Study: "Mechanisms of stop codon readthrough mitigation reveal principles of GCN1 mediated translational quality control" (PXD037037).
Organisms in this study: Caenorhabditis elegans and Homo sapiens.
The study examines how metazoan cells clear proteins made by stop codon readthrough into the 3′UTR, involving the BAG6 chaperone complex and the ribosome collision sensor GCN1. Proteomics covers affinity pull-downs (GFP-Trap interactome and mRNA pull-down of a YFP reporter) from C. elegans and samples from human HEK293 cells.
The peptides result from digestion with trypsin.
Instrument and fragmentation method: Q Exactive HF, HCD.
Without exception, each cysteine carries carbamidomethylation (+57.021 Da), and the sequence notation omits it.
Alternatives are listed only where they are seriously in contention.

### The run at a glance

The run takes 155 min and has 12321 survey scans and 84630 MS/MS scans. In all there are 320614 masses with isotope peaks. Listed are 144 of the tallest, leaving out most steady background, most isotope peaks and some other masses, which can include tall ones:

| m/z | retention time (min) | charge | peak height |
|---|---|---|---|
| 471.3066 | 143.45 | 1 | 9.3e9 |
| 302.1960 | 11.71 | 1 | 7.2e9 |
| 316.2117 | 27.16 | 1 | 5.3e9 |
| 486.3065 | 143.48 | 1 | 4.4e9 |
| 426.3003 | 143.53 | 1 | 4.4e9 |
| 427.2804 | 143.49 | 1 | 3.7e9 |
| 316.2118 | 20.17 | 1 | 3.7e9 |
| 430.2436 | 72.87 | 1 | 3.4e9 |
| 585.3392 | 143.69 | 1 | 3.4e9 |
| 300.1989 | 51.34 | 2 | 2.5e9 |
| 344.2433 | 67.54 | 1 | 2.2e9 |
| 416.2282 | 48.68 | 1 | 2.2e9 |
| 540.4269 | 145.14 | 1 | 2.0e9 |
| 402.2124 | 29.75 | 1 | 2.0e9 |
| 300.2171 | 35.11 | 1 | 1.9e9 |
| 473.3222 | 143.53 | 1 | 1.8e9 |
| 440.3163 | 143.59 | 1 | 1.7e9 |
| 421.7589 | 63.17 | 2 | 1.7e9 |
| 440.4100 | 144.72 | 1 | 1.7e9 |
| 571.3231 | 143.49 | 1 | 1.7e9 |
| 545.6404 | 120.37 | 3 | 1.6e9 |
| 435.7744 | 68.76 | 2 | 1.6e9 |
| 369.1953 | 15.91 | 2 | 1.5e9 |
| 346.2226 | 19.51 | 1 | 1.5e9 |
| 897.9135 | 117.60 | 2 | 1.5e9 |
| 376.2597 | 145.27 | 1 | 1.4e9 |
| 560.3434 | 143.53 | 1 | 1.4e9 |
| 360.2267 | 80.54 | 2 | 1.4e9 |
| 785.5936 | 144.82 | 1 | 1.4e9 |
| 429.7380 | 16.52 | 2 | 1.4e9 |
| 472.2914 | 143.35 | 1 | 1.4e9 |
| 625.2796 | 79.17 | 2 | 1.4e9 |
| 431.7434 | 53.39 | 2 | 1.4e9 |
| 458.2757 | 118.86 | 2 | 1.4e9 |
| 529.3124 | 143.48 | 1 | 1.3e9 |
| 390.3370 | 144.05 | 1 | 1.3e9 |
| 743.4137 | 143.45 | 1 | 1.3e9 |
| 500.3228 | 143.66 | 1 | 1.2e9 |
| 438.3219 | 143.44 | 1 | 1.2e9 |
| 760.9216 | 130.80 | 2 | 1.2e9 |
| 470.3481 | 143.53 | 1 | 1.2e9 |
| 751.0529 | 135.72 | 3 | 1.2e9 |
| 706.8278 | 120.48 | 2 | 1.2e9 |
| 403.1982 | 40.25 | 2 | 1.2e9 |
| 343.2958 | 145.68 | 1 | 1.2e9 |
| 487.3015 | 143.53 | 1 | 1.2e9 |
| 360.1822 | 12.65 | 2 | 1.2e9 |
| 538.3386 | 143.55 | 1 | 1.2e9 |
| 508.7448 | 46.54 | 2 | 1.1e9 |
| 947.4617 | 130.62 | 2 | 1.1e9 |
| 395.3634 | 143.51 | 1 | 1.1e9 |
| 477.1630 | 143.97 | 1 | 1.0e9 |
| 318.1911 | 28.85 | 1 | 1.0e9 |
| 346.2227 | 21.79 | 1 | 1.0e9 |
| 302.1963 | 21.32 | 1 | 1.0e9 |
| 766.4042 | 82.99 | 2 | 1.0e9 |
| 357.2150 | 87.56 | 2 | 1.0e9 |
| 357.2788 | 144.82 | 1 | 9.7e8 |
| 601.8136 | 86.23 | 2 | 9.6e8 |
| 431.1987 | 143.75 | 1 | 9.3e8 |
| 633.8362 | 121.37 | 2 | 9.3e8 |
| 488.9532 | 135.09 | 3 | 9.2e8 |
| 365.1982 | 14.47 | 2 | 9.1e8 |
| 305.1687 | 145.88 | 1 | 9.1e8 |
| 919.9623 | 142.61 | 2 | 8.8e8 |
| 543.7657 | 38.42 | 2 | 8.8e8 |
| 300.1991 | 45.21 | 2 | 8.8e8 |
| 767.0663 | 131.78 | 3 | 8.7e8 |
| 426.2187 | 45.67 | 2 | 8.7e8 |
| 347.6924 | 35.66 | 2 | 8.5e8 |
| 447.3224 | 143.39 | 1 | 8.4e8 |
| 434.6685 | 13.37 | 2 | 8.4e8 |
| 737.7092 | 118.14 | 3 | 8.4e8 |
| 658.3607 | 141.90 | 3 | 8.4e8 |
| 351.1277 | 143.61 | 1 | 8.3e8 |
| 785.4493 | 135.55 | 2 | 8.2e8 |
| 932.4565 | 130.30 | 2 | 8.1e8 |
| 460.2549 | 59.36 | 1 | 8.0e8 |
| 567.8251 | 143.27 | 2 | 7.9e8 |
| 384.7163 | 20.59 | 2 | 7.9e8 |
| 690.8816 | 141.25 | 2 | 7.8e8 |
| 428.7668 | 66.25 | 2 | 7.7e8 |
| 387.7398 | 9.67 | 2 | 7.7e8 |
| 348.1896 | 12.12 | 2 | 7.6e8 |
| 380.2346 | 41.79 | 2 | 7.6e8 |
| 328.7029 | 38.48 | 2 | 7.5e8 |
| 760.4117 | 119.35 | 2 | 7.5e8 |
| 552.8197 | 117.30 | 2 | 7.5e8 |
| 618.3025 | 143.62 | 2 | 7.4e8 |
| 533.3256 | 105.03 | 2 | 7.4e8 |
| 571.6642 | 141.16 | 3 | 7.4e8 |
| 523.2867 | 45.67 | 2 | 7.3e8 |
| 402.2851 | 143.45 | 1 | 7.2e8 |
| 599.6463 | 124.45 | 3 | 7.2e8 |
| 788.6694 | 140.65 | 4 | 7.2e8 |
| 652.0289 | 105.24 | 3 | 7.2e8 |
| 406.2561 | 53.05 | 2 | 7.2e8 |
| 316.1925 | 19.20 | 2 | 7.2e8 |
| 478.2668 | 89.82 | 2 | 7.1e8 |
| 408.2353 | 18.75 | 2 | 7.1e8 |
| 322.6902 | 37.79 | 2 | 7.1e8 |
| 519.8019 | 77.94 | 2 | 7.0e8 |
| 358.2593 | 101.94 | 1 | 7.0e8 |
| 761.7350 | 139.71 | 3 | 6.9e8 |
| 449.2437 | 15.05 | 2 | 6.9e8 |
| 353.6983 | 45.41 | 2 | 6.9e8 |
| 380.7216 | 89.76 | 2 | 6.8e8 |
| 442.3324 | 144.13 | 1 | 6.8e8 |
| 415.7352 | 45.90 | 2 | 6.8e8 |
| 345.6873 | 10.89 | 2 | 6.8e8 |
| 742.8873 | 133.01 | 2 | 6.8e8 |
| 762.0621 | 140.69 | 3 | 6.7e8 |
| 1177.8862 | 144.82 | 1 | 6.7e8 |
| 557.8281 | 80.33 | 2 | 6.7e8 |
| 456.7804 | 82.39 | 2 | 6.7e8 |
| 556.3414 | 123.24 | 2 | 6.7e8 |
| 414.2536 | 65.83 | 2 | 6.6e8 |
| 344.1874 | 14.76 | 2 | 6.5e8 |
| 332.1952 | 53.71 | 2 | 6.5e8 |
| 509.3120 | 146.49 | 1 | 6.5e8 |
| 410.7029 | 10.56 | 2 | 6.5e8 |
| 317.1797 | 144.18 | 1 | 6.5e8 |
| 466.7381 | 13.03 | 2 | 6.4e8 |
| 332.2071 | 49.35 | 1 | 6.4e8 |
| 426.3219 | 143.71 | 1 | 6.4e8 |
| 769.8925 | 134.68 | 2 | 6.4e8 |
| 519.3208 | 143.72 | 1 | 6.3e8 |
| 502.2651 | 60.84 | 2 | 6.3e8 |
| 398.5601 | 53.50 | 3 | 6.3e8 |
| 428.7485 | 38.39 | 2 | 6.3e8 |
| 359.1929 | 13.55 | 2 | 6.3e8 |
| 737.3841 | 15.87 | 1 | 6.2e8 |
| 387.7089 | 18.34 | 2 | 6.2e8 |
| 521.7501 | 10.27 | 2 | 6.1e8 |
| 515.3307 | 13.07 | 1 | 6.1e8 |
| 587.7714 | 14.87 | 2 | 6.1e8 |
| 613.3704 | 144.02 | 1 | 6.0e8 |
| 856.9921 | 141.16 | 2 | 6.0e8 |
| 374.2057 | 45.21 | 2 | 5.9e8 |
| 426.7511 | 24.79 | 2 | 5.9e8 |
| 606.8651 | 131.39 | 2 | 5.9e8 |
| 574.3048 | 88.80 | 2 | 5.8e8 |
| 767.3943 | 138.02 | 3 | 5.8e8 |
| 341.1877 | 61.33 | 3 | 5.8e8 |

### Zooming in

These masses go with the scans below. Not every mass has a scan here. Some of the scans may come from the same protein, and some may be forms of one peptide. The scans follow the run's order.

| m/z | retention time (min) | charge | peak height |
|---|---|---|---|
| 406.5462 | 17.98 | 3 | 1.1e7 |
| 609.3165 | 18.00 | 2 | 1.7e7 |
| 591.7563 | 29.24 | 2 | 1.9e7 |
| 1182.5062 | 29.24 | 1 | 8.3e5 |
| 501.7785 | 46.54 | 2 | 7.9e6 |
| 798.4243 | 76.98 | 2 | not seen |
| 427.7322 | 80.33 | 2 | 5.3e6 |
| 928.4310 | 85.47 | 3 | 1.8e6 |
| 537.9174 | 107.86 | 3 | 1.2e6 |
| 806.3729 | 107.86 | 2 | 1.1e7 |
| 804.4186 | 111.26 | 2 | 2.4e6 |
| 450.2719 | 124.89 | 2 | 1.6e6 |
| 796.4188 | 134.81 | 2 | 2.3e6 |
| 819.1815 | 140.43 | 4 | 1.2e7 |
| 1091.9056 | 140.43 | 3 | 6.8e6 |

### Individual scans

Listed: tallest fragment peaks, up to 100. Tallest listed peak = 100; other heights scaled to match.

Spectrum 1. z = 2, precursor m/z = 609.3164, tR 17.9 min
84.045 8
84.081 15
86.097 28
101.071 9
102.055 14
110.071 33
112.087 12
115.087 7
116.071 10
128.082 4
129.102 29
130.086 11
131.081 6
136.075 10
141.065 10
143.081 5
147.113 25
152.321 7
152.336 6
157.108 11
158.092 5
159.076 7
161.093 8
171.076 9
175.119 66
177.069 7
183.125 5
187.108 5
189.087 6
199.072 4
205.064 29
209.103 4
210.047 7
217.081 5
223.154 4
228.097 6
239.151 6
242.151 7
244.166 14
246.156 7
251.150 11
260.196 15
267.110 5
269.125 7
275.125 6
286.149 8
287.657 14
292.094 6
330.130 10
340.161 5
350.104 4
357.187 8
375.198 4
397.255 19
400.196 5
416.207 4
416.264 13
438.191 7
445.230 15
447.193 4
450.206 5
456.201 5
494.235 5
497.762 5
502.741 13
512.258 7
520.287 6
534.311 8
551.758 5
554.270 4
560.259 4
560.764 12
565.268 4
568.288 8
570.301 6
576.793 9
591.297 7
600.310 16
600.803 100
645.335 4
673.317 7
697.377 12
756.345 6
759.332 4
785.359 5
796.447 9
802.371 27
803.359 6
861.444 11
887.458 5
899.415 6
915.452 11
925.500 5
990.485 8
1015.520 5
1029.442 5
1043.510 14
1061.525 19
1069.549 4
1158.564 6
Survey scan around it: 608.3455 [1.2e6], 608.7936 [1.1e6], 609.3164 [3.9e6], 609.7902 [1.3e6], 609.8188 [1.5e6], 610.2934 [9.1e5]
Peaks accounted for:
imm E-18 84.045
imm L/I 86.097
imm Q 101.071
imm E 102.055
imm R-17 112.087
y1-18 157.108
y1-17 158.092
y1 175.119
y2-17 286.149
b3-17 340.161
b3 357.187
y3 416.264
precursor-18(2+) 600.310
precursor-17(2+) 600.803
a7 645.335
b7 673.317
b8 802.371
y8 861.444
a9 887.458
b9 915.452
y9 990.485
a10 1015.520
b10 1043.510
y10 1061.525
Candidate: RAEASSAELQR
Certainty: very high
Source protein: ZZ-type domain-containing protein (sqst-1, Q22436)

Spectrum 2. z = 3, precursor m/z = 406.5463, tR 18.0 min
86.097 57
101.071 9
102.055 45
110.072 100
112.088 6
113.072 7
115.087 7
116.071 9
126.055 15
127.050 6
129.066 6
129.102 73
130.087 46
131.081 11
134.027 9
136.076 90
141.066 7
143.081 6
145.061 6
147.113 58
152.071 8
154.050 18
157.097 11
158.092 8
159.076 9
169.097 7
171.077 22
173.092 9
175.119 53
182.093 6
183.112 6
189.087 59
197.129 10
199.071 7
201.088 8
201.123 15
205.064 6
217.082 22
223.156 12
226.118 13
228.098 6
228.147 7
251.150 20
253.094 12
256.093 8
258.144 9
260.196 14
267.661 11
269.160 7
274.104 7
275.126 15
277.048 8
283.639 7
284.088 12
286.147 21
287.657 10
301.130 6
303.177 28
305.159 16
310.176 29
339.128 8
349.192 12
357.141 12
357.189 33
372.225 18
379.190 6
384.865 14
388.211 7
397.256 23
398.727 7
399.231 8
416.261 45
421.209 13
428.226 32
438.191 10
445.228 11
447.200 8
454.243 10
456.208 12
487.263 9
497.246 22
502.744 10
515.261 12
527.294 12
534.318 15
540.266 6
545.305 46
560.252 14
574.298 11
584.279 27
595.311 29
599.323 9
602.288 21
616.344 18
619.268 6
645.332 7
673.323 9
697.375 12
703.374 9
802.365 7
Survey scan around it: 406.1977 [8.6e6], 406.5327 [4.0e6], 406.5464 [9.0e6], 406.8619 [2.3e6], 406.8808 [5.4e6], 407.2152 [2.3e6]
Same neutral mass as scan 1, in a different charge state and at about the same time. The peaks in common include that scan's b3, b7, b8, y1 and y3.
Peaks accounted for:
imm L/I 86.097
imm Q 101.071
imm E 102.055
imm R-17 112.088
y1-17 158.092
y1 175.119
b2 228.147
y2 303.177
b3 357.189
y3-17 399.231
y3 416.261
b4 428.226
a5 487.263
b5-18 497.246
b5 515.261
y4-18 527.294
y4 545.305
a6 574.298
b6-18 584.279
b6 602.288
y5 616.344
a7 645.332
b7 673.323
y6 703.374
b8 802.365
Candidate: RAEASSAELQR
Certainty: very high
Source protein: ZZ-type domain-containing protein (sqst-1, Q22436)

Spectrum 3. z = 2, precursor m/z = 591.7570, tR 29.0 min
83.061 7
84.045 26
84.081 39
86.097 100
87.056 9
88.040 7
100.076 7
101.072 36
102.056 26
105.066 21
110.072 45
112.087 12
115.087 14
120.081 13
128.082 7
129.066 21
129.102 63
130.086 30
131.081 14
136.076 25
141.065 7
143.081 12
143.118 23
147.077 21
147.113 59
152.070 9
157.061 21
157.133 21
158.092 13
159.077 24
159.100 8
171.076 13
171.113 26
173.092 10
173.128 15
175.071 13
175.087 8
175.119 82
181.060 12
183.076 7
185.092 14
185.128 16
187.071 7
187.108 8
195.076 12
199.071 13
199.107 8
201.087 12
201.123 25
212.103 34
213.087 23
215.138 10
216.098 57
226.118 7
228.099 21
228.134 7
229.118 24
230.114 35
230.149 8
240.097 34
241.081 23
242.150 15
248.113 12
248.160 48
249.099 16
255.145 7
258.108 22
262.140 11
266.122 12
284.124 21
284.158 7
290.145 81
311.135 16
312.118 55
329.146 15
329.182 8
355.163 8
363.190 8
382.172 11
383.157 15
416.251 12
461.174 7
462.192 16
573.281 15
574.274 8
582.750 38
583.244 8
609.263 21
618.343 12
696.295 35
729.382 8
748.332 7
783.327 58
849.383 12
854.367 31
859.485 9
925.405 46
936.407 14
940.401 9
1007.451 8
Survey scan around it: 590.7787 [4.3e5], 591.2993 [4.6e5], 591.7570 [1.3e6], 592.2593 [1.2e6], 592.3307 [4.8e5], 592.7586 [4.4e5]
Peaks accounted for:
imm E-18 84.045
imm D 88.040
a1 101.072
imm E 102.056
imm R-17 112.087
imm F 120.081
y1-17 158.092
y1 175.119
a2 230.114
b2-18 240.097
b2-17 241.081
b2 258.108
y2 290.145
b3-18 311.135
b3-17 312.118
b3 329.146
b4-18 382.172
b4-17 383.157
y4 462.192
precursor-18(2+) 582.750
precursor-17(2+) 583.244
y5 609.263
y6 696.295
y7 783.327
y8 854.367
y9 925.405
Candidate: QEAASSFGDDR
Certainty: very high
Source protein: Propionyl-CoA carboxylase alpha chain, mitochondrial (pcca-1, Q19842) (or a close relative)

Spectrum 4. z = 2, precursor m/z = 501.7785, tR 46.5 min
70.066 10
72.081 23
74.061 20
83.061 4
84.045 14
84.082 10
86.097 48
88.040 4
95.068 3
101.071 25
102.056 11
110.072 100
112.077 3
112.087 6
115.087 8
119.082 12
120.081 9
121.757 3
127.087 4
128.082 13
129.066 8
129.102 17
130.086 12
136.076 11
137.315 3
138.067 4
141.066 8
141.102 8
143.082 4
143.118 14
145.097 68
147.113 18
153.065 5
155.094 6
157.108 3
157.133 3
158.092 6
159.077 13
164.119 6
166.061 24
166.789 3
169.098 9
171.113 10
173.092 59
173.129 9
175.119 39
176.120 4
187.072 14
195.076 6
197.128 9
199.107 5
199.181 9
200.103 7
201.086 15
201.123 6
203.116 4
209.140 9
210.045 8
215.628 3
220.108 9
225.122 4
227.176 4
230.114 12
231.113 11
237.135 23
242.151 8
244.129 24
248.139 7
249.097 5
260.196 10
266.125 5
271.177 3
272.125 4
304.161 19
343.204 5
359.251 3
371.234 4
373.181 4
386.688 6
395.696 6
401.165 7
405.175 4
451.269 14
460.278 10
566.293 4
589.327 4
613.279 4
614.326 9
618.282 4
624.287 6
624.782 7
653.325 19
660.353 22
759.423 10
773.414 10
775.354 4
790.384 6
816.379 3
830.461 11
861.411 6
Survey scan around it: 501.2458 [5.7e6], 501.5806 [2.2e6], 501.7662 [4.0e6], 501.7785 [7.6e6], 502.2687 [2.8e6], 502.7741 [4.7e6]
Peaks accounted for:
imm V 72.081
a1 74.061
imm E-18 84.045
imm K-17 84.082
imm L/I 86.097
imm E 102.056
y1-18 129.102
y1-17 130.086
a2 145.097
y1 147.113
b2 173.092
int. AAV 242.151
b3 244.129
y2 260.196
int. AEA 272.125
b4 343.204
y3-18 371.234
int. AEAE 401.165
y4 460.278
y5 589.327
b7 614.326
y6 660.353
y7 759.423
y8 830.461
Candidate: TAAVAEAELK
Certainty: very high
Source protein: Glucose-6-phosphate isomerase (gpi-1, Q7K707)
Probably co-isolated: VHQFEAHSDYLR (3+), giving y1 175.119, b2 237.135, y3 451.269, y4 566.293, y5 653.325, y6 790.384

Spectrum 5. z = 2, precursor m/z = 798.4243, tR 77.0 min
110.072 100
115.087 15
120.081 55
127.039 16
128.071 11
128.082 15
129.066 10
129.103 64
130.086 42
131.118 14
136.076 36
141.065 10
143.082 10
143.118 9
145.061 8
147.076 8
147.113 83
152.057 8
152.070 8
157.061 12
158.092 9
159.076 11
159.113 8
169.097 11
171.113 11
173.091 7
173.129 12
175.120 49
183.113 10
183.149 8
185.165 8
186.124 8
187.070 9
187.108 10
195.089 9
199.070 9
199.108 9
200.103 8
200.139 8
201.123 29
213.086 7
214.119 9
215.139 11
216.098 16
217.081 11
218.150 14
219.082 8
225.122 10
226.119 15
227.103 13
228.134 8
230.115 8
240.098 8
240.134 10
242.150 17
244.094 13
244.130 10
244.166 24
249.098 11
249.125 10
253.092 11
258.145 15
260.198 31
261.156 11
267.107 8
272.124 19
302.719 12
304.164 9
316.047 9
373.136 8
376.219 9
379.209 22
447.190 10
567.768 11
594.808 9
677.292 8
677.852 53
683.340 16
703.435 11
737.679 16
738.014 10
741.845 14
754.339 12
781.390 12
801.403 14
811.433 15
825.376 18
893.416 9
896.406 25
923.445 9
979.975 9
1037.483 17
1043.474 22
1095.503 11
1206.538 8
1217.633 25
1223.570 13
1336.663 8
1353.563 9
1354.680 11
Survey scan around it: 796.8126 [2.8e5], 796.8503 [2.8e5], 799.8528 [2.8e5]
Peaks accounted for:
imm H 110.072
y1-18 129.103
y1-17 130.086
y1 147.113
b2-17 225.122
int. TGA 230.115
b2 242.150
y2 260.198
b3 379.209
b11-18(2+) 567.768
y13(2+) 677.852
y7 703.435
b8 893.416
b10 1095.503
b12-17 1206.538
y12 1217.633
b12 1223.570
b13 1336.663
y13 1354.680
Candidate: LQHGDDNITTGALLK
Certainty: very high
Source protein: 4Fe-4S ferredoxin-type domain-containing protein (cid-1, Q09409)

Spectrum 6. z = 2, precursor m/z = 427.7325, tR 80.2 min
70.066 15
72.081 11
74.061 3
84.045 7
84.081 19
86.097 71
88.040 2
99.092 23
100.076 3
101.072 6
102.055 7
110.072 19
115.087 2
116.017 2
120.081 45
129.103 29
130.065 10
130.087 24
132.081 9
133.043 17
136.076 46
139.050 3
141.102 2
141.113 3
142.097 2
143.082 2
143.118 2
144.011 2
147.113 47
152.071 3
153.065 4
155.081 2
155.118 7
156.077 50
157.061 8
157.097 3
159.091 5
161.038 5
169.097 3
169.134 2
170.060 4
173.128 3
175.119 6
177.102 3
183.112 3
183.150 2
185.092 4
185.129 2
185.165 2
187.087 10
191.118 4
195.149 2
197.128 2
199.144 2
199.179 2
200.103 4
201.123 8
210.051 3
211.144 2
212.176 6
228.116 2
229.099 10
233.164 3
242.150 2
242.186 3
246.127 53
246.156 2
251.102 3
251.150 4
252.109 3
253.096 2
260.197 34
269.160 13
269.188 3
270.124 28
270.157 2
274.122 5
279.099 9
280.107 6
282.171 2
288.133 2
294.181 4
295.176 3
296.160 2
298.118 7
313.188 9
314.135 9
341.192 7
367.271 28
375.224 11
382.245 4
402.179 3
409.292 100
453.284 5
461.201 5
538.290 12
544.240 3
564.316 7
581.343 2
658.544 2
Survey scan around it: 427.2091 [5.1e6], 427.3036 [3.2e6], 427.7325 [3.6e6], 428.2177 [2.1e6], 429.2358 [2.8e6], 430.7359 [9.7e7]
Peaks accounted for:
imm Q-17 84.045
imm L/I 86.097
imm Q 101.072
imm H 110.072
a1 133.043
y1 156.077
a2 246.127
y2-18 251.150
y2 269.160
b2 274.122
int. LQA 313.188
y3 382.245
b3 402.179
y4 453.284
y5-17 564.316
y5 581.343
Candidate: CLQALLH
Certainty: low
Source protein: ZZ-type domain-containing protein (sqst-1, Q22436), if the peptide is right

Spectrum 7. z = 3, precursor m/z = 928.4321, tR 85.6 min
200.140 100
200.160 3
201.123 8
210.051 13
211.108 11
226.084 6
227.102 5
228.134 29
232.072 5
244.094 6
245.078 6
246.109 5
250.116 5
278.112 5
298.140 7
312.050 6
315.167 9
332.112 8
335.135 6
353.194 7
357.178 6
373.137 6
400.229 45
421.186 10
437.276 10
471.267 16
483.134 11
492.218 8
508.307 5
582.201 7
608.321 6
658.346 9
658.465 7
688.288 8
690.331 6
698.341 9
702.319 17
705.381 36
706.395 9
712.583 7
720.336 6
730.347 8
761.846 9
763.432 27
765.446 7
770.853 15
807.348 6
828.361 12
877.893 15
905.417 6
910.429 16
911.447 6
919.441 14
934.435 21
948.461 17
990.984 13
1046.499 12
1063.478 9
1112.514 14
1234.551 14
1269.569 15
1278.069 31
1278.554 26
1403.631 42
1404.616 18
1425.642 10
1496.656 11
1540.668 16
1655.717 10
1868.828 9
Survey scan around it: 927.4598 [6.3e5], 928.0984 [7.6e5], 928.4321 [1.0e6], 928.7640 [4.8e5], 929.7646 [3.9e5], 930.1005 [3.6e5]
Peaks accounted for:
a2 200.140
int. LS 201.123
b2-17 211.108
int. EP 227.102
b2 228.134
int. DQ 244.094
int. DE 245.078
b3-17 298.140
b3 315.167
y7(2+) 353.194
int. DQL 357.178
int. EDQ 373.137
y4 400.229
y5 471.267
y6 608.321
b12(2+) 690.331
y13(2+) 702.319
y7 705.381
b13-17(2+) 730.347
y14-18(2+) 761.846
y14(2+) 770.853
y15(2+) 828.361
y16(2+) 877.893
y17(2+) 934.435
y9 948.461
y18(2+) 990.984
y19-17(2+) 1046.499
y10 1063.478
y20(2+) 1112.514
y22(2+) 1234.551
y23-17(2+) 1269.569
y23(2+) 1278.069
y13 1403.631
y14 1540.668
y15 1655.717
Candidate: NLSDEDQLLVDHPQDDNEPHAPGAR at M+1
Certainty: very high
Source protein: Protein hsr-9 (hsr-9, Q7JKP6)

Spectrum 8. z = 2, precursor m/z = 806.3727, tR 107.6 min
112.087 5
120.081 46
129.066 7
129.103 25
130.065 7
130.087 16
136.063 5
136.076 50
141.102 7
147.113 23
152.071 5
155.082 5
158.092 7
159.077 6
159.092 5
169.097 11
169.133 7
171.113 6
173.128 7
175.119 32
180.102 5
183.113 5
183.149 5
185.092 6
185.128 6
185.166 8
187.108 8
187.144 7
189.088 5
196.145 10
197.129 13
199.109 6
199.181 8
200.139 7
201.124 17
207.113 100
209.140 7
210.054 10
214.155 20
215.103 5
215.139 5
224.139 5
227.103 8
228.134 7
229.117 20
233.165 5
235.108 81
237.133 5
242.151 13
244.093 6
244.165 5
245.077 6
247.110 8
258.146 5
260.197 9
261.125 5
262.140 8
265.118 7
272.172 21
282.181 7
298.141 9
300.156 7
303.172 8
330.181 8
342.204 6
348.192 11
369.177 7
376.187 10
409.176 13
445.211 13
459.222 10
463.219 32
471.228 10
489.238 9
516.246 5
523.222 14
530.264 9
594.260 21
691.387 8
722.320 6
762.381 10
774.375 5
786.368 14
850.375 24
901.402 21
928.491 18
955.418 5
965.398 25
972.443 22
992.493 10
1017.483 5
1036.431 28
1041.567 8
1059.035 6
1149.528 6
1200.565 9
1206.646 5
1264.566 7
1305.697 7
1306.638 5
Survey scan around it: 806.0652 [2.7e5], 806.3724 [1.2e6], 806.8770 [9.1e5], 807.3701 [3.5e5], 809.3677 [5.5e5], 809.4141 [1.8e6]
Peaks accounted for:
imm F 120.081
y1-18 129.103
y1-17 130.087
y1 147.113
a2 207.113
b2 235.108
int. ADG 244.093
y2 262.140
int. DLA 300.156
b3-18 330.181
int. LDL 342.204
b3 348.192
int. FLD 376.187
y3 409.176
b4-18 445.211
y4-64 459.222
b4 463.219
y4 523.222
y5 594.260
y6 722.320
b7 762.381
precursor-64(2+) 774.375
y8 850.375
y9-64 901.402
y9 965.398
y10-64 972.443
y10 1036.431
y11 1149.528
y12 1264.566
Candidate: SFLDLADGAQANM(ox)DK
Certainty: very high
Source protein: ZZ-type domain-containing protein (sqst-1, Q22436)

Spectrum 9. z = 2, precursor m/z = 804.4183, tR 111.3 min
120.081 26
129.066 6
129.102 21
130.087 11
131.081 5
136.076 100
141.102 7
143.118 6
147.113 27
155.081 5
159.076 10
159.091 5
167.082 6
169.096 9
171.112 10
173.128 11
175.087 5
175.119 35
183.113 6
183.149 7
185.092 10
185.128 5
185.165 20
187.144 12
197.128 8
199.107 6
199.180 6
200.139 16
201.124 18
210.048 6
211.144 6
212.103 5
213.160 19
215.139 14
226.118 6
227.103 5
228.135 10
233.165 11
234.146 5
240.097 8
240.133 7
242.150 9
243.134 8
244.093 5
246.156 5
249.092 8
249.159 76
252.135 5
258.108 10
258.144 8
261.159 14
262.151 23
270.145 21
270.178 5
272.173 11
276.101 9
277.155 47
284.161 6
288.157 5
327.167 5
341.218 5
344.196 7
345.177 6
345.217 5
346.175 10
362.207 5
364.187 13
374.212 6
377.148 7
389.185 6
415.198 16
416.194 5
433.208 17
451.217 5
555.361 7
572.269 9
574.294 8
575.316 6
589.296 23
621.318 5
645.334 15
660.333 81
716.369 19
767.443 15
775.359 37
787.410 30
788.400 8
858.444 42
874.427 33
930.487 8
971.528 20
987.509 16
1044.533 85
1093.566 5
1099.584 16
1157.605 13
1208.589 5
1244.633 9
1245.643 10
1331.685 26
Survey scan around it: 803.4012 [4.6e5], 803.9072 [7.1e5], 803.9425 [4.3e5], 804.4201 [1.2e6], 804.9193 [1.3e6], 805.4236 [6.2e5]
Peaks accounted for:
imm F 120.081
y1 175.119
a2 233.165
y2 246.156
b2 261.159
b3-18 344.196
b3 362.207
y3 374.212
y5 574.294
y6 645.334
y7 716.369
y8 787.410
y9 858.444
y10 971.528
y11 1099.584
Candidate: LFTM(ox)QLAAAAAEQAR
Certainty: very high
Source protein: ZZ-type domain-containing protein (sqst-1, Q22436)

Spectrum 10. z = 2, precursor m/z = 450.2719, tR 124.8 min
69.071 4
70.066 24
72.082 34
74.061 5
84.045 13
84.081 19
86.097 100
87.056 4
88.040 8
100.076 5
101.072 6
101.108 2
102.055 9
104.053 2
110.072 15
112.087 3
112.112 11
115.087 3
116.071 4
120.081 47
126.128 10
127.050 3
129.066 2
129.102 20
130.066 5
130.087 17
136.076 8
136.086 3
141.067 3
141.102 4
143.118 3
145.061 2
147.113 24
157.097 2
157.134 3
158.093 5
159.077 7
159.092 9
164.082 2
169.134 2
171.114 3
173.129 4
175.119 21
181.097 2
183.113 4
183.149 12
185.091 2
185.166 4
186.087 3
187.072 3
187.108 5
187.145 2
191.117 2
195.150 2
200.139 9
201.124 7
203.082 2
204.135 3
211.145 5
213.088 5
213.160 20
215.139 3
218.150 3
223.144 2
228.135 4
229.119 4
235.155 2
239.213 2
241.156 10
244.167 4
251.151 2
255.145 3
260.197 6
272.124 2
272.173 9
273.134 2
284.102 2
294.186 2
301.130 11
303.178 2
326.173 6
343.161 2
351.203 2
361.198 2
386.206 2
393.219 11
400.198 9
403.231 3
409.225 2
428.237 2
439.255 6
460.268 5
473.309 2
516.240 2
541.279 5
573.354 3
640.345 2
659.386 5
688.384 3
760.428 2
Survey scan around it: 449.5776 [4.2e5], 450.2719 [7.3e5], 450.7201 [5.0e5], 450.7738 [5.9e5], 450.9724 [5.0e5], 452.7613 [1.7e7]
Peaks accounted for: no ion series assigned
Candidate: no peptide assigned

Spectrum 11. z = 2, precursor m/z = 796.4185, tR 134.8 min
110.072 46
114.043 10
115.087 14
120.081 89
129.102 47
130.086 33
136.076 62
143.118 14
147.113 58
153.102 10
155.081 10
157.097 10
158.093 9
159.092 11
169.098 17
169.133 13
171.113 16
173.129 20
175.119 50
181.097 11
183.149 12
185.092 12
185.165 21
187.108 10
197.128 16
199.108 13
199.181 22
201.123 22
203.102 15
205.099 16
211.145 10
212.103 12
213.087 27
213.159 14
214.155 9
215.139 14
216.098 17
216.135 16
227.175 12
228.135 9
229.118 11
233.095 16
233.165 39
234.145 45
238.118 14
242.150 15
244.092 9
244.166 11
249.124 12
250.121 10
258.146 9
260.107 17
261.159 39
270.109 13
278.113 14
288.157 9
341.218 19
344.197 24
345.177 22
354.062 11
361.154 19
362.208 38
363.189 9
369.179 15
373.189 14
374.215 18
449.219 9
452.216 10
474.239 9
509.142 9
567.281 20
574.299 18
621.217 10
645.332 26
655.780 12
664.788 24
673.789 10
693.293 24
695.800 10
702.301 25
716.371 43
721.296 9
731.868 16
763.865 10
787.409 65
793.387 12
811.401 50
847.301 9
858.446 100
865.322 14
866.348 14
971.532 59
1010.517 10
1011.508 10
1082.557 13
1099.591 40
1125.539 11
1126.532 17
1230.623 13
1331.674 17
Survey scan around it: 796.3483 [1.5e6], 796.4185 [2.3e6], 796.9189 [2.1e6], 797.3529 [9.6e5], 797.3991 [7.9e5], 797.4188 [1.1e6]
Relative to scan 9, this peptide measures about 16.00 Da lighter. Shared peaks include that scan's y3, y5, y6, y7, y8, y9, y10 and y11.
Peaks accounted for:
imm F 120.081
y1-17 158.093
y1 175.119
a2 233.165
b2 261.159
b3-18 344.197
int. TMQ 361.154
b3 362.208
int. MQL 373.189
y3 374.215
int. TMQL 474.239
y5 574.299
y6 645.332
y7 716.371
y8 787.409
y9 858.446
y10 971.532
y11-17 1082.557
y11 1099.591
y12 1230.623
y13 1331.674
Candidate: LFTMQLAAAAAEQAR
Certainty: very high
Source protein: ZZ-type domain-containing protein (sqst-1, Q22436)

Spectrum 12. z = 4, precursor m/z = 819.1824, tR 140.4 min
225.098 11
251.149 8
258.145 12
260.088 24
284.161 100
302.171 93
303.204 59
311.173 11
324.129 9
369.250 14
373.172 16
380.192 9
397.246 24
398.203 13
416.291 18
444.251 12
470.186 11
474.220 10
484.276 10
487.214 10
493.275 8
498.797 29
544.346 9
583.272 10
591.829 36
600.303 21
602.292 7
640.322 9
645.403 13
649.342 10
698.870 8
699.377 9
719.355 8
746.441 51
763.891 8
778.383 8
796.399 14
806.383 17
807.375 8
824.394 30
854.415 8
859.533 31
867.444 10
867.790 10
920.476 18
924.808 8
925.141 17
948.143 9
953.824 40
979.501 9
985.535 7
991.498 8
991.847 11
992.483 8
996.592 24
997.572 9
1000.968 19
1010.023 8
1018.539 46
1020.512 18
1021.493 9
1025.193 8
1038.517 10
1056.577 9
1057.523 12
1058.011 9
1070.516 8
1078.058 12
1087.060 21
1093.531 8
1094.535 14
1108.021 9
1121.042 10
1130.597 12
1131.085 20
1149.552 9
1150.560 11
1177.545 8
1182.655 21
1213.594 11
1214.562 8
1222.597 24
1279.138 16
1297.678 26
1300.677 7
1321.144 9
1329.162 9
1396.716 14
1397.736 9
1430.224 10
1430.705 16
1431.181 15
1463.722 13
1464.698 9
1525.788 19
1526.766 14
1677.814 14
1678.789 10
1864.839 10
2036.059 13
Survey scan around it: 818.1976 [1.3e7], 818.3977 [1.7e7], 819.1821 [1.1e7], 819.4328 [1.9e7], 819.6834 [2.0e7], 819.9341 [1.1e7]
Peaks accounted for:
int. SH 225.098
int. HI 251.149
int. ISG 258.145
int. SGD 260.088
b3-18 284.161
b3 302.171
y3 303.204
int. PVN 311.173
int. GEH 324.129
int. ISGD 373.172
int. EHI 380.192
b4-18 397.246
int. PVNS 398.203
y4 416.291
b5-18 484.276
y9(2+) 498.797
y5 544.346
y11(2+) 591.829
y6 645.403
y12(2+) 649.342
y13(2+) 698.870
y13(2+) M+1 699.377
y7 746.441
y8 859.533
y24(3+) 867.444
y17(2+) 920.476
y26(3+) 924.808
y26(3+) M+1 925.141
y27(3+) 953.824
y28(3+) 991.498
y9 996.592
y19-17(2+) 1010.023
y19(2+) 1018.539
y29(3+) 1025.193
y20-18(2+) 1078.058
y20(2+) 1087.060
y21(2+) 1130.597
y11 1182.655
y12 1297.678
y24(2+) 1300.677
y13 1396.716
y27(2+) 1430.224
y14 1525.788
b29-18(2+) 1526.766
y19 2036.059
Candidate: TVTISGDLNLSHPVNSIEVDGEHITTQIVGK
Certainty: very high
Source protein: Propionyl-CoA carboxylase alpha chain, mitochondrial (pcca-1, Q19842)

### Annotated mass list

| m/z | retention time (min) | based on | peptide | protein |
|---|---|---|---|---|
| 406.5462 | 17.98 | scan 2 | RAEASSAELQR | sqst-1 |
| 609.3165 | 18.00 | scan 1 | RAEASSAELQR | sqst-1 |
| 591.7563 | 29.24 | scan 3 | QEAASSFGDDR | pcca-1 (or a close relative) |
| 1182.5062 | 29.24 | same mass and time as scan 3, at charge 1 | QEAASSFGDDR | pcca-1 (or a close relative) |
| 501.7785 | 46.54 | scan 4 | TAAVAEAELK | gpi-1 |
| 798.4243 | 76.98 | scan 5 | LQHGDDNITTGALLK | cid-1 |
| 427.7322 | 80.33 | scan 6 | CLQALLH (uncertain) | sqst-1, if the peptide is right |
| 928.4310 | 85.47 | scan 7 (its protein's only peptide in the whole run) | NLSDEDQLLVDHPQDDNEPHAPGAR at M+1 | hsr-9 (rests on one peptide) |
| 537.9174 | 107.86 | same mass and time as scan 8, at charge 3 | SFLDLADGAQANM(ox)DK | sqst-1 |
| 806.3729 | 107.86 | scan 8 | SFLDLADGAQANM(ox)DK | sqst-1 |
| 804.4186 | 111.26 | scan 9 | LFTM(ox)QLAAAAAEQAR | sqst-1 |
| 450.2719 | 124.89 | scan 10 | unassigned | - |
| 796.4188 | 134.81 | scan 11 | LFTMQLAAAAAEQAR | sqst-1 |
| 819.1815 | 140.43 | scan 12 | TVTISGDLNLSHPVNSIEVDGEHITTQIVGK | pcca-1 |
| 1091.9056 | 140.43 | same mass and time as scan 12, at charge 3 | TVTISGDLNLSHPVNSIEVDGEHITTQIVGK | pcca-1 |

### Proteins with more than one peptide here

- Scans 1, 2, 8, 9 and 11: 3 peptides of ZZ-type domain-containing protein (sqst-1, Q22436). These scans cover residues 352-366, 439-453 and 461-471 of its 693 residues. Scan 6 may belong here too.
- Scans 3 and 12: 2 peptides of Propionyl-CoA carboxylase alpha chain, mitochondrial (pcca-1, Q19842). These scans cover residues 233-243 and 586-616 of its 724 residues. 1 of the peptides could also come from a close relative.